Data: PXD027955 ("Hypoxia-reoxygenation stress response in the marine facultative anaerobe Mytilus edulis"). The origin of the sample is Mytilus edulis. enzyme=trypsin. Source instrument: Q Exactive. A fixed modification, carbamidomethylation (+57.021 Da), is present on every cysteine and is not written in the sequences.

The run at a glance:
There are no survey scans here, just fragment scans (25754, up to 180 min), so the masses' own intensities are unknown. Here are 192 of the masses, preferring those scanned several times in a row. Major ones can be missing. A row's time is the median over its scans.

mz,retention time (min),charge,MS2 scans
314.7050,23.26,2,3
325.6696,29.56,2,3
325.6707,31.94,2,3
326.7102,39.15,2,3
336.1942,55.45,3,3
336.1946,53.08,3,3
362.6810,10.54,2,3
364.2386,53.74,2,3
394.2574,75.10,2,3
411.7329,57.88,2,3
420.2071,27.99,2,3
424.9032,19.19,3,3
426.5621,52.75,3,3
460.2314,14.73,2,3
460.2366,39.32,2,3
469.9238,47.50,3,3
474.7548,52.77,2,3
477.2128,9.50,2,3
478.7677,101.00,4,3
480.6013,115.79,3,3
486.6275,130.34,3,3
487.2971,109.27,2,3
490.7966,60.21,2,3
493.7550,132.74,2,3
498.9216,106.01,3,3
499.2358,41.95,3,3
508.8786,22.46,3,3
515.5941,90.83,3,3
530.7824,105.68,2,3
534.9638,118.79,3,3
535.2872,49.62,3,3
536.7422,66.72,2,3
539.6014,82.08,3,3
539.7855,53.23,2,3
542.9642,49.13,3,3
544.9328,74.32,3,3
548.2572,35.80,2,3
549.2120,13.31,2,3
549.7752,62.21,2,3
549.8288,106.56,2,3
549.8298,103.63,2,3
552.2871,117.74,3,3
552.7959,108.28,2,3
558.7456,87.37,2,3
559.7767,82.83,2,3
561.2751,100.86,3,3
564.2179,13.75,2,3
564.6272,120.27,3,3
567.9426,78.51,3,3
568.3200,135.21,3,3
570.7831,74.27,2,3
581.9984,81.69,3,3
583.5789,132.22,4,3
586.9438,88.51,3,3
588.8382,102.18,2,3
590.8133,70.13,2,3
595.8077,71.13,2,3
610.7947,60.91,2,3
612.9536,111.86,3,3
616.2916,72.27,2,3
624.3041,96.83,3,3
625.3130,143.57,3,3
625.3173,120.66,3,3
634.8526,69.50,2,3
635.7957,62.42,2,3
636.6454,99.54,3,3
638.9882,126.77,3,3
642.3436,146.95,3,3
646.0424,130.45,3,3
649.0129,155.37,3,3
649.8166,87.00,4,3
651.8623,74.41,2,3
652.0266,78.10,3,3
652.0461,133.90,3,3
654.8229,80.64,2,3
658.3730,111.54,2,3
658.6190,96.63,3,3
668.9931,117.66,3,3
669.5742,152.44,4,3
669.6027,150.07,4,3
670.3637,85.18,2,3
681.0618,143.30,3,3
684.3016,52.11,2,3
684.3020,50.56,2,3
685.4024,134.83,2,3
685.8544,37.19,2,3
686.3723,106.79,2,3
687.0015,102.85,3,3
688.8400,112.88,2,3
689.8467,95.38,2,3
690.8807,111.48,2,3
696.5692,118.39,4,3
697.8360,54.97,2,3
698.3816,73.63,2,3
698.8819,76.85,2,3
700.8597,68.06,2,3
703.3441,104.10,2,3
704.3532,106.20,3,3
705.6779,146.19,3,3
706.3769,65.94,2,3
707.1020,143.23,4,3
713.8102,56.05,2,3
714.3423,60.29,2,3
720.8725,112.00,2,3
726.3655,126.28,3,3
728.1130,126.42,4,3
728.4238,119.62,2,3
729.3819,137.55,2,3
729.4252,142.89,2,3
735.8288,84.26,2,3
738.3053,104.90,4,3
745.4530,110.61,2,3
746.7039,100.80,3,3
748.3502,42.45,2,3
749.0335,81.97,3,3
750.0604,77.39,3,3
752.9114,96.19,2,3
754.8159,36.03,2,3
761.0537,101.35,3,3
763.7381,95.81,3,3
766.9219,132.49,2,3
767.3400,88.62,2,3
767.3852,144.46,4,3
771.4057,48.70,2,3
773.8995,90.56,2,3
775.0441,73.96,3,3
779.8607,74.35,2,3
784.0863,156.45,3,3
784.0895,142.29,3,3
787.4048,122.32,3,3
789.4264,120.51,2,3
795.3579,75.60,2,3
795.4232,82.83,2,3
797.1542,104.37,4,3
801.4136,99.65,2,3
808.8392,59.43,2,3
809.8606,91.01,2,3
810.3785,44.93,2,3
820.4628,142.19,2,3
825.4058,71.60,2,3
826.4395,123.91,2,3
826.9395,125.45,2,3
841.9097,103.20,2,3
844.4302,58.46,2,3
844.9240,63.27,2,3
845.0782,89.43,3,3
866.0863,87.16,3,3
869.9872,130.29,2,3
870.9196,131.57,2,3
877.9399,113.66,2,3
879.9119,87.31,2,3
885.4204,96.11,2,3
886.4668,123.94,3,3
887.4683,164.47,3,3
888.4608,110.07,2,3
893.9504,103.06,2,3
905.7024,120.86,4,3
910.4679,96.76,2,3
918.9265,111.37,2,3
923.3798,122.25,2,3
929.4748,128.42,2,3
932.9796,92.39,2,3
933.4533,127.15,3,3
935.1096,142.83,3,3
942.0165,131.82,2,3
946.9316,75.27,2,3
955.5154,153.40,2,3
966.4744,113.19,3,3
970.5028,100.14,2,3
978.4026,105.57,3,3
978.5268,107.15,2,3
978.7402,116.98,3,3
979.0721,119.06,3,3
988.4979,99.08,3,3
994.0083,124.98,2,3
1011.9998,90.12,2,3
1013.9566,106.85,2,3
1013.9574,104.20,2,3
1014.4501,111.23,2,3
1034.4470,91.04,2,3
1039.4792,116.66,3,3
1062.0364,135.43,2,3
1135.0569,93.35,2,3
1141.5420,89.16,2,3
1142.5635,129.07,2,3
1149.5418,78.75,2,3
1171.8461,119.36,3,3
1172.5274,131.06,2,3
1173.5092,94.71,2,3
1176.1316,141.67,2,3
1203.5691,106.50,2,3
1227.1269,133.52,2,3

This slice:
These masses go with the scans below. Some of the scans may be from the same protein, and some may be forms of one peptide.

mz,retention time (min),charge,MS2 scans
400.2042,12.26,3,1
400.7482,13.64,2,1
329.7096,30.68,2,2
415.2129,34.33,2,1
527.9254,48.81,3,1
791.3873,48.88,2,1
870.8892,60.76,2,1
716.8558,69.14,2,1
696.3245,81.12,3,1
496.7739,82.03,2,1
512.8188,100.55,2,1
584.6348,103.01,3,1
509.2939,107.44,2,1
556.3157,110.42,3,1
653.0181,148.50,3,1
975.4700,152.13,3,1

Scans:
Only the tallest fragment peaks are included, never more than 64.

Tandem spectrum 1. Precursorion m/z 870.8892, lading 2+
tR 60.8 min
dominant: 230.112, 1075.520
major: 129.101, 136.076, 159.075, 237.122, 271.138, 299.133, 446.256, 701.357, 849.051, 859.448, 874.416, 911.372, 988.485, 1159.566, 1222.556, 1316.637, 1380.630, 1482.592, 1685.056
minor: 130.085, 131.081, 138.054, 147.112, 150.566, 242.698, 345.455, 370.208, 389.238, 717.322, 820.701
Best match: none found

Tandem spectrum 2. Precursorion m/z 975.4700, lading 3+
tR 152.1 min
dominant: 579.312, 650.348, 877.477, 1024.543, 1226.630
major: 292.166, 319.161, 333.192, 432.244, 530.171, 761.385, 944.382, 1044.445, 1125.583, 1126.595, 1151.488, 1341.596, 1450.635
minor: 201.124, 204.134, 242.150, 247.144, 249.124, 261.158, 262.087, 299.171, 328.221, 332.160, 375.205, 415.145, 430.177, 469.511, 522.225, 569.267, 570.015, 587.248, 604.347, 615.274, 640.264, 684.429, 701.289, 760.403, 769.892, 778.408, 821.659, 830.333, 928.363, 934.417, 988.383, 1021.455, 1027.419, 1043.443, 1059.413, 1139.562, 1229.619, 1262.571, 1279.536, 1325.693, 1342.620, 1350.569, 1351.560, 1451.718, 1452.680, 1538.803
Best match: NM(ox)DPLNENVVSLLQN(deam)SSDSFVSAIWK
Posterior probability: 0.70
Other contenders: NM(ox)DPLNENVVSLLQ(deam)NSSDSFVSAIWK (0.15); another sequence or form (0.15)
Fragment annotation under the best match:
333.192 → y2
604.347 → y5
1139.562 → y10
262.087 → b2
587.248 → b5
701.289 → b6
830.333 → b7
944.382 → b8
1043.443 → b9
1342.620 → b12
1452.680 → y13-NH3

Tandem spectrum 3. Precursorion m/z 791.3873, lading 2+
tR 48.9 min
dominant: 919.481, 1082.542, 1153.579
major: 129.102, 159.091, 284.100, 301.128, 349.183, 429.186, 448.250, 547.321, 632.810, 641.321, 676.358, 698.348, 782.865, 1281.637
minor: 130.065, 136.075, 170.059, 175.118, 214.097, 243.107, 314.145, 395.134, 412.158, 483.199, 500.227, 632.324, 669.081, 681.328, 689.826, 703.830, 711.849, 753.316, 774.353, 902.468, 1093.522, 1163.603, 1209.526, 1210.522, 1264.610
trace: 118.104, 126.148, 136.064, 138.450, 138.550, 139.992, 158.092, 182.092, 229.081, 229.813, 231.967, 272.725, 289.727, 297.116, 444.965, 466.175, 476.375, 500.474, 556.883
Best match: WNQAYKDEVVSSR
Posterior probability: 0.99
Other contenders: none found
Fragment annotation:
175.118 → y1
349.183 → y3
448.250 → y4
547.321 → y5
676.358 → y6
919.481 → y8
1082.542 → y9
1153.579 → y10
1281.637 → y11
641.321 → y11++
698.348 → y12++
301.128 → b2
429.186 → b3
500.227 → b4
158.092 → y1-NH3
1264.610 → y11-NH3
632.810 → y11-NH3++
689.826 → y12-NH3++
284.100 → b2-NH3
412.158 → b3-NH3
483.199 → b4-NH3
774.353 → b6-NH3
782.865 → parent-NH3++
243.107 → int. NQ
314.145 → int. NQA
136.075 → immonium Y
159.091 → immonium W

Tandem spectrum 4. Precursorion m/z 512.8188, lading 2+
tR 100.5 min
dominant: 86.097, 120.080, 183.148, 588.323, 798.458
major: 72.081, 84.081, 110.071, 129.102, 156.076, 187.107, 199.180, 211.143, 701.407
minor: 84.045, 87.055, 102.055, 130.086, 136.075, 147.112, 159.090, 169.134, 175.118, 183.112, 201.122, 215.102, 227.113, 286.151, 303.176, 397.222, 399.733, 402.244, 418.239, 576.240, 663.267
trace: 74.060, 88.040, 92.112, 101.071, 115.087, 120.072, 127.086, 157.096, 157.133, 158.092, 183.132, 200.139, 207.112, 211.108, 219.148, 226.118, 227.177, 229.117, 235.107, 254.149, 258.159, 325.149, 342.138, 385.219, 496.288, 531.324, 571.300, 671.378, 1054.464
Best match: LLPLWVGAR
Posterior probability: 0.99
Other contenders: none found
Fragment annotation:
175.118 → y1
303.176 → y3
402.244 → y4
588.323 → y5
701.407 → y6
798.458 → y7
399.733 → y7++
227.177 → b2
158.092 → y1-NH3
286.151 → y3-NH3
385.219 → y4-NH3
571.300 → y5-NH3
199.180 → a2
129.102 → int. VG-CO
157.096 → int. VG
183.148 → int. LP-CO
211.143 → int. LP
397.222 → int. PLW
496.288 → int. PLWV
72.081 → immonium V
86.097 → immonium L/I
159.090 → immonium W

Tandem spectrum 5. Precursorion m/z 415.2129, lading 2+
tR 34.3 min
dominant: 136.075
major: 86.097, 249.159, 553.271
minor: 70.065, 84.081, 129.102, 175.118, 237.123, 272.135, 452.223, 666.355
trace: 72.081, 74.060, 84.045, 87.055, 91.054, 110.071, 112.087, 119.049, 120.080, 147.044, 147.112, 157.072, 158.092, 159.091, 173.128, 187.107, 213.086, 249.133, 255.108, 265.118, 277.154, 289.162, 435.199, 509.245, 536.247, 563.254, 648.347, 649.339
Best match: unknown

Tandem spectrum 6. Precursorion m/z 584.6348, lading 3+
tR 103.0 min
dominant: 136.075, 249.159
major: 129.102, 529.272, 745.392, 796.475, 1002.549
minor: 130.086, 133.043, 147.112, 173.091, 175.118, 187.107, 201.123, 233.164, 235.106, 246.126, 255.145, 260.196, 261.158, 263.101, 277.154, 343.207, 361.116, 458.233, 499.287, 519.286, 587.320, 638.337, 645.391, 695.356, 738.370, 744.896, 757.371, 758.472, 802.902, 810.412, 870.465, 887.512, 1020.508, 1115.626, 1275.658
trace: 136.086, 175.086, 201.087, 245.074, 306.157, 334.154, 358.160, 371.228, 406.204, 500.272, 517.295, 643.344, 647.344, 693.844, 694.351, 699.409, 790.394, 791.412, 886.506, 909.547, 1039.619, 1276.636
Best match: YIAECIDEIKQELK
Posterior probability: 0.99
Other contenders: none found
Fragment annotation:
147.112 → y1
260.196 → y2
517.295 → y4
645.391 → y5
758.472 → y6
887.512 → y7
1002.549 → y8
1115.626 → y9
1275.658 → y10
638.337 → y10++
738.370 → y12++
277.154 → b2
129.102 → y1-H2O
130.086 → y1-NH3
371.228 → y3-H2O
499.287 → y4-H2O
500.272 → y4-NH3
693.844 → y11-H2O++
249.159 → a2
173.091 → int. AE-CO
201.087 → int. AE
245.074 → int. DE
358.160 → int. IDE
361.116 → int. AEC
133.043 → immonium C(cam)
136.075 → immonium Y
694.351 → y11-H2O++ isotope

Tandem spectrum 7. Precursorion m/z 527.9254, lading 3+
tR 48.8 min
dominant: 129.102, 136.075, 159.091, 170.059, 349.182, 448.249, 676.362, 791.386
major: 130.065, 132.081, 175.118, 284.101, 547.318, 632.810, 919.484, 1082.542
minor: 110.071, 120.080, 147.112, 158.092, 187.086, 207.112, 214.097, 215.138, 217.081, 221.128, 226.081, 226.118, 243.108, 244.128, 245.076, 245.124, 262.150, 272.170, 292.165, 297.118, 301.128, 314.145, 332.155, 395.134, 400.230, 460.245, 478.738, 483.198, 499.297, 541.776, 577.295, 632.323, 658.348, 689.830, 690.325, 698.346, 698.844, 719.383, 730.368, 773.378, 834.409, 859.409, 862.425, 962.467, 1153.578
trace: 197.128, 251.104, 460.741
Same neutral mass as scan 3, in a different charge state and at about the same time. Shared peaks include scan 3's y3, y4, y5, y6, y8, y9, y10 and y12++.
Best match: WNQAYKDEVVSSR
Posterior probability: 0.99
Other contenders: none found
Fragment annotation:
175.118 → y1
262.150 → y2
349.182 → y3
448.249 → y4
547.318 → y5
676.362 → y6
919.484 → y8
460.245 → y8++
1082.542 → y9
541.776 → y9++
1153.578 → y10
577.295 → y10++
698.346 → y12++
301.128 → b2
791.386 → b6
158.092 → y1-NH3
245.124 → y2-NH3
332.155 → y3-NH3
658.348 → y6-H2O
632.323 → y11-H2O++
632.810 → y11-NH3++
689.830 → y12-NH3++
284.101 → b2-NH3
483.198 → b4-NH3
773.378 → b6-H2O
217.081 → int. DE-CO
243.108 → int. NQ
244.128 → int. KD
245.076 → int. DE
292.165 → int. YK
314.145 → int. NQA
136.075 → immonium Y
159.091 → immonium W
690.325 → y12-NH3++ isotope
698.844 → y12++ isotope

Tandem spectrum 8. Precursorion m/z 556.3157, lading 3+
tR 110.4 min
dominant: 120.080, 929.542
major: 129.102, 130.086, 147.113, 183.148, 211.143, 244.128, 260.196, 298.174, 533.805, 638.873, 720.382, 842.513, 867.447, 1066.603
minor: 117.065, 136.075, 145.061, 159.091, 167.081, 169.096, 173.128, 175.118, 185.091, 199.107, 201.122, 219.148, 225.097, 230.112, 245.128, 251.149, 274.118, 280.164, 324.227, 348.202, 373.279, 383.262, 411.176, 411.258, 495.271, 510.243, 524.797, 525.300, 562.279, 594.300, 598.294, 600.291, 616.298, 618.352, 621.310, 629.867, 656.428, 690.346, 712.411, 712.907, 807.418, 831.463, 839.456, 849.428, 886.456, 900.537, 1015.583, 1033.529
Best match: SGVFPLHSWVPSIIK
Posterior probability: 0.99
Other contenders: none found
Fragment annotation:
147.113 → y1
260.196 → y2
373.279 → y3
656.428 → y6
842.513 → y7
929.542 → y8
1066.603 → y9
533.805 → y9++
638.873 → y11++
712.411 → y12++
145.061 → b2
244.128 → b3
129.102 → y1-H2O
130.086 → y1-NH3
524.797 → y9-H2O++
629.867 → y11-H2O++
720.382 → b7-H2O
807.418 → b8-H2O
117.065 → a2
167.081 → int. PS-H2O
173.128 → int. SI-CO
183.148 → int. PL-CO
185.091 → int. PS
201.122 → int. SI
211.143 → int. PL
225.097 → int. HS
245.128 → int. FP
251.149 → int. LH
274.118 → int. SW
280.164 → int. PSI-H2O
298.174 → int. PSI
348.202 → int. PLH
411.176 → int. HSW
411.258 → int. PSII
495.271 → int. FPLH
510.243 → int. HSWV
621.310 → int. PLHSW
120.080 → immonium F
159.091 → immonium W
525.300 → y9-H2O++ isotope
712.907 → y12++ isotope

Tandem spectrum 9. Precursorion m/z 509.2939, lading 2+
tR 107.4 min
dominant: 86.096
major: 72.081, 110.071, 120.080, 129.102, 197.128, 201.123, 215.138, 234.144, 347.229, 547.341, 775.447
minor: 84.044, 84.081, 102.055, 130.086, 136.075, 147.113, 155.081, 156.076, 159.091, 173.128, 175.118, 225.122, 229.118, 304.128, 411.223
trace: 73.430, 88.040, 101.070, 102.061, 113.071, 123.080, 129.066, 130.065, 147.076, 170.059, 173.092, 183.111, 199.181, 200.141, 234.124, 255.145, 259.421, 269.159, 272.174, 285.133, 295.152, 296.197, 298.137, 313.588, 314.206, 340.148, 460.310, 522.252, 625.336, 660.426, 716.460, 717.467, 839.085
Best match: ELDLSILSK
Posterior probability: 0.99
Other contenders: none found
Fragment annotation:
147.113 → y1
234.144 → y2
347.229 → y3
460.310 → y4
547.341 → y5
660.426 → y6
775.447 → y7
129.102 → y1-H2O
130.086 → y1-NH3
225.122 → b2-H2O
340.148 → b3-H2O
102.055 → a1
215.138 → a2
173.128 → int. LS-CO
183.111 → int. LS-H2O
201.123 → int. LS
229.118 → int. LD
296.197 → int. LSI-H2O
314.206 → int. LSI
84.044 → immonium E-H2O
84.081 → immonium K-NH3
86.096 → immonium L/I
88.040 → immonium D

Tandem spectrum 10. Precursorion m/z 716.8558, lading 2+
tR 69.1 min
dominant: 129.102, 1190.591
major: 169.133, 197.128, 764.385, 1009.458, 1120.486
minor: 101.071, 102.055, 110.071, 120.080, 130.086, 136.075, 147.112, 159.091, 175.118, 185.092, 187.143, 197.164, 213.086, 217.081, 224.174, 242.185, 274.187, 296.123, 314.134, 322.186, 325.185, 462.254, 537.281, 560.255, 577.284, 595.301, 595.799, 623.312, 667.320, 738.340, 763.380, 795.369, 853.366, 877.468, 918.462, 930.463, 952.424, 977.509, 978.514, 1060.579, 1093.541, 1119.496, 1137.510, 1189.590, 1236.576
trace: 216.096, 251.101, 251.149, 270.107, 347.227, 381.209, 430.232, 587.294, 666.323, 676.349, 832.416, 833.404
Best match: VPVQGVDDTAEFR
Posterior probability: 0.99
Other contenders: none found
Fragment annotation:
175.118 → y1
322.186 → y2
623.312 → y5
738.340 → y6
853.366 → y7
1009.458 → y9
1137.510 → y10
1236.576 → y11
667.320 → y12++
197.128 → b2
1119.496 → y10-H2O
1120.486 → y10-NH3
560.255 → y10-H2O++
169.133 → a2
325.185 → int. PVQ
101.071 → immonium Q
102.055 → immonium E
120.080 → immonium F

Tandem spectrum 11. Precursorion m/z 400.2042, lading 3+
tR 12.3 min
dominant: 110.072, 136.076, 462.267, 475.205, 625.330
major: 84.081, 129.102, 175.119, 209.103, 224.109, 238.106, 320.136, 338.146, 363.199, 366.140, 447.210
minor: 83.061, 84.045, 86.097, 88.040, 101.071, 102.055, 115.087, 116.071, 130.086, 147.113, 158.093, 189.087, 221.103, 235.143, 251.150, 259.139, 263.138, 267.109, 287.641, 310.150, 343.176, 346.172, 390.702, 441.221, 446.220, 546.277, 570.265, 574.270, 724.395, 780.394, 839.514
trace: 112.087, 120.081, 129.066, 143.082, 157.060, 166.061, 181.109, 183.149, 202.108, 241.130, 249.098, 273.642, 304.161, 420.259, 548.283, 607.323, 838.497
Best match: HAEHVYVSTR
Posterior probability: 0.99
Other contenders: none found
Fragment annotation:
175.119 → y1
363.199 → y3
462.267 → y4
625.330 → y5
724.395 → y6
209.103 → b2
338.146 → b3
475.205 → b4
238.106 → b4++
574.270 → b5
287.641 → b5++
158.093 → y1-NH3
259.139 → y2-NH3
346.172 → y3-NH3
607.323 → y5-H2O
304.161 → y5-H2O++
320.136 → b3-H2O
181.109 → a2
310.150 → a3
447.210 → a4
546.277 → a5
189.087 → int. ST
235.143 → int. VY-CO
249.098 → int. EH-H2O
263.138 → int. VY
267.109 → int. EH
84.045 → immonium E-H2O
102.055 → immonium E
110.072 → immonium H
112.087 → immonium R-NH3
136.076 → immonium Y

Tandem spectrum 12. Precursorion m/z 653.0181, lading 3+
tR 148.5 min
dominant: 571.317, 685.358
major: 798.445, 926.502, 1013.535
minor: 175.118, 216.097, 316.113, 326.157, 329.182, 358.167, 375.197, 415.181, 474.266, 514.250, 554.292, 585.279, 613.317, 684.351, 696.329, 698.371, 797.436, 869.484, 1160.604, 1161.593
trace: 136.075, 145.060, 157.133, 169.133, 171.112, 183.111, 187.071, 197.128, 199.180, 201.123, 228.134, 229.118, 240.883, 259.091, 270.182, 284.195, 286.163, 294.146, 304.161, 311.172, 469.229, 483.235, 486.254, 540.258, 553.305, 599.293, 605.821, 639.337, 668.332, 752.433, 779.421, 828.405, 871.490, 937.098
Best match: VGEEVVALFSGALNPVAER
Posterior probability: 0.99
Other contenders: none found
Fragment annotation:
175.118 → y1
304.161 → y2
375.197 → y3
474.266 → y4
571.317 → y5
286.163 → y5++
685.358 → y6
798.445 → y7
869.484 → y8
926.502 → y9
1013.535 → y10
1160.604 → y11
415.181 → b4
514.250 → b5
613.317 → b6
684.351 → b7
797.436 → b8
358.167 → y3-NH3
553.305 → y5-H2O
554.292 → y5-NH3
668.332 → y6-NH3
779.421 → b8-H2O
486.254 → a5
145.060 → int. SG
169.133 → int. PV-CO
171.112 → int. VA
187.071 → int. GE
197.128 → int. PV
201.123 → int. EV-CO
216.097 → int. SGA
228.134 → int. LN
229.118 → int. EV
259.091 → int. EE
270.182 → int. VVA
284.195 → int. VAL
311.172 → int. NPV
316.113 → int. GEE
329.182 → int. SGAL

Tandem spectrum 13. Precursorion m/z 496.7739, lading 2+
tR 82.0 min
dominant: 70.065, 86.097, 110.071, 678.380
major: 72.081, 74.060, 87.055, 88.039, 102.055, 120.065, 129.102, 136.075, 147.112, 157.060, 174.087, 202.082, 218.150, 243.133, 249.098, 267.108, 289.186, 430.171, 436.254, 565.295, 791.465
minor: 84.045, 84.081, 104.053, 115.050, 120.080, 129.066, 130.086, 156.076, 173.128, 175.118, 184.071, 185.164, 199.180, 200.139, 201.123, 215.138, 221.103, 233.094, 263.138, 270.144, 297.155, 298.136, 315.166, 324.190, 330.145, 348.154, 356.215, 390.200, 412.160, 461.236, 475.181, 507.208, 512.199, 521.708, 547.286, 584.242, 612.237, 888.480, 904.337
Best match: NSIM(ox)VTALK
Posterior probability: 0.80
Other contenders: NSIM(ox)VTLAK (0.10)
The order of two neighbouring residues is in doubt.
Fragment annotation under the best match:
147.112 → y1
678.380 → y6
791.465 → y7
202.082 → b2
315.166 → b3
129.102 → y1-H2O
130.086 → y1-NH3
184.071 → b2-H2O
297.155 → b3-H2O
298.136 → b3-NH3
87.055 → a1
174.087 → a2
330.145 → int. SIM(ox)-H2O
348.154 → int. SIM(ox)
72.081 → immonium V
74.060 → immonium T
84.081 → immonium K-NH3
86.097 → immonium L/I
104.053 → immonium M

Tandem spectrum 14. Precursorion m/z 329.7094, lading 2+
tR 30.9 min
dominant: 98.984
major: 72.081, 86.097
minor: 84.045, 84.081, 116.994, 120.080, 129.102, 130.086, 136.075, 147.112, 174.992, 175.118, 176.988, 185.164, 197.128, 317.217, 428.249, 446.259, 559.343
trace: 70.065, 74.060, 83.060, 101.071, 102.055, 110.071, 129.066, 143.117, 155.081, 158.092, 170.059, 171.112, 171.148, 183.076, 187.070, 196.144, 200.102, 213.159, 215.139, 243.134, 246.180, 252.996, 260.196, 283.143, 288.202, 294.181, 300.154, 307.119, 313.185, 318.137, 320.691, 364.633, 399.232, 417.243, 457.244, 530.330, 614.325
Best match: none found

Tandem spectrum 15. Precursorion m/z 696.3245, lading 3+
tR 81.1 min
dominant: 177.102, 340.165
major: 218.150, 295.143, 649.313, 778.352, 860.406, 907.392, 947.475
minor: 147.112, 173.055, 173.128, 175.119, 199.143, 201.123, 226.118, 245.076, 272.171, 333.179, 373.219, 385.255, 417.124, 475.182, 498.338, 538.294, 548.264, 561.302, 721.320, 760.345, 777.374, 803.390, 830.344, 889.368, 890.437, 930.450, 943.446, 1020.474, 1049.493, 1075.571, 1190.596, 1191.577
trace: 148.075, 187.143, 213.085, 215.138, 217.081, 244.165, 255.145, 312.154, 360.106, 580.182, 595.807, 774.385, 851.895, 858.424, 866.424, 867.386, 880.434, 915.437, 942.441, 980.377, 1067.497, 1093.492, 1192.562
Best match: SIKPDFDYTLEGCSTPTR
Posterior probability: 0.85
Other contenders: another sequence or form (0.15)
Fragment annotation:
175.119 → y1
373.219 → y3
561.302 → y5
721.320 → y6
778.352 → y7
907.392 → y8
1020.474 → y9
201.123 → b2
803.390 → b7
1067.497 → b9
760.345 → y7-H2O
889.368 → y8-H2O
1049.493 → b9-H2O
173.128 → a2
475.182 → int. PDFD

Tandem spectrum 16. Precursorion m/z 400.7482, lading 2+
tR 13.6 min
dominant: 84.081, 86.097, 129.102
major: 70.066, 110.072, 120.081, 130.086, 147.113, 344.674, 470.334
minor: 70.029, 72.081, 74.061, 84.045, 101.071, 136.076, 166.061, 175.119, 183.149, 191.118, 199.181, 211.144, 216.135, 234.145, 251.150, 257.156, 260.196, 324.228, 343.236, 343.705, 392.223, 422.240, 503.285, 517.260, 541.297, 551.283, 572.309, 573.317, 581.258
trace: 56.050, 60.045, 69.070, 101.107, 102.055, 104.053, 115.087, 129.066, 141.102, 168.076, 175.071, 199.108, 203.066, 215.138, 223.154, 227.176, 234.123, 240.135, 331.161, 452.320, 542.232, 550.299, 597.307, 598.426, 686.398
Best match: KSDIPIK
Posterior probability: 0.30
Other contenders: another sequence or form (0.70)
Fragment annotation:
147.113 → y1
260.196 → y2
470.334 → y4
216.135 → b2
331.161 → b3
541.297 → b5
129.102 → y1-H2O
130.086 → y1-NH3
452.320 → y4-H2O
199.108 → b2-NH3
101.107 → a1
324.228 → int. IPI
60.045 → immonium S
70.066 → immonium P
84.081 → immonium K-NH3
86.097 → immonium L/I

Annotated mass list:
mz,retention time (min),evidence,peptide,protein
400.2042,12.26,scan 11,HAEHVYVSTR,Flavin-containing monooxygenase (A0A8S3QUC0)
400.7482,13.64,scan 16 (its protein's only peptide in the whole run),KSDIPIK (only a guess),"AIG1-type G domain-containing protein (A0A8S3SX19), if the peptide is right (rests on one peptide)"
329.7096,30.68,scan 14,unknown,-
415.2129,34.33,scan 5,unknown,-
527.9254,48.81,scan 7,WNQAYKDEVVSSR,K07071 (A0A8S3RI05)
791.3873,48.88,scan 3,WNQAYKDEVVSSR,K07071 (A0A8S3RI05)
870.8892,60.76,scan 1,unknown,-
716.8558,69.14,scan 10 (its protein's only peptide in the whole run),VPVQGVDDTAEFR,MYH9s (A0A8S3QQ76) (rests on one peptide)
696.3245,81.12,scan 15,SIKPDFDYTLEGCSTPTR,Exocyst complex component 7 (A0A8S3UAF4)
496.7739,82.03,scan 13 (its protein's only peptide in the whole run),NSIM(ox)VTALK (uncertain),"DNAH (A0A8S3S6I0), if the peptide is right (rests on one peptide)"
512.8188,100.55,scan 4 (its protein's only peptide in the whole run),LLPLWVGAR,BOS complex subunit TMEM147 (A0A8S3QSM8) (rests on one peptide)
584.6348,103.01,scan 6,YIAECIDEIKQELK,AP3D (A0A8S3S041)
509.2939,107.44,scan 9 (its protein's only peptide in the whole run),ELDLSILSK,Death domain-containing protein (A0A8S3RTZ5) (rests on one peptide)
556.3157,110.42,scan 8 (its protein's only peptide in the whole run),SGVFPLHSWVPSIIK,NADH-ubiquinone oxidoreductase chain 2 (A0A2C9PH01) (rests on one peptide)
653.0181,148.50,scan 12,VGEEVVALFSGALNPVAER,AP3D (A0A8S3S041)
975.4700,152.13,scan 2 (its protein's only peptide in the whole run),NM(ox)DPLNENVVSLLQN(deam)SSDSFVSAIWK (uncertain),MYH9s (A0A8S3QQ76) (rests on one peptide)

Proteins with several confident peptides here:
- Scans 2 and 10: 2 peptides of MYH9s (MEDL_12485, A0A8S3QQ76). These scans cover residues 337-349 and 613-638 of its 1944 residues.
- Scans 6 and 12: 2 peptides of AP3D (MEDL_25984, A0A8S3S041). These scans cover residues 35-48 and 591-609 of its 1238 residues.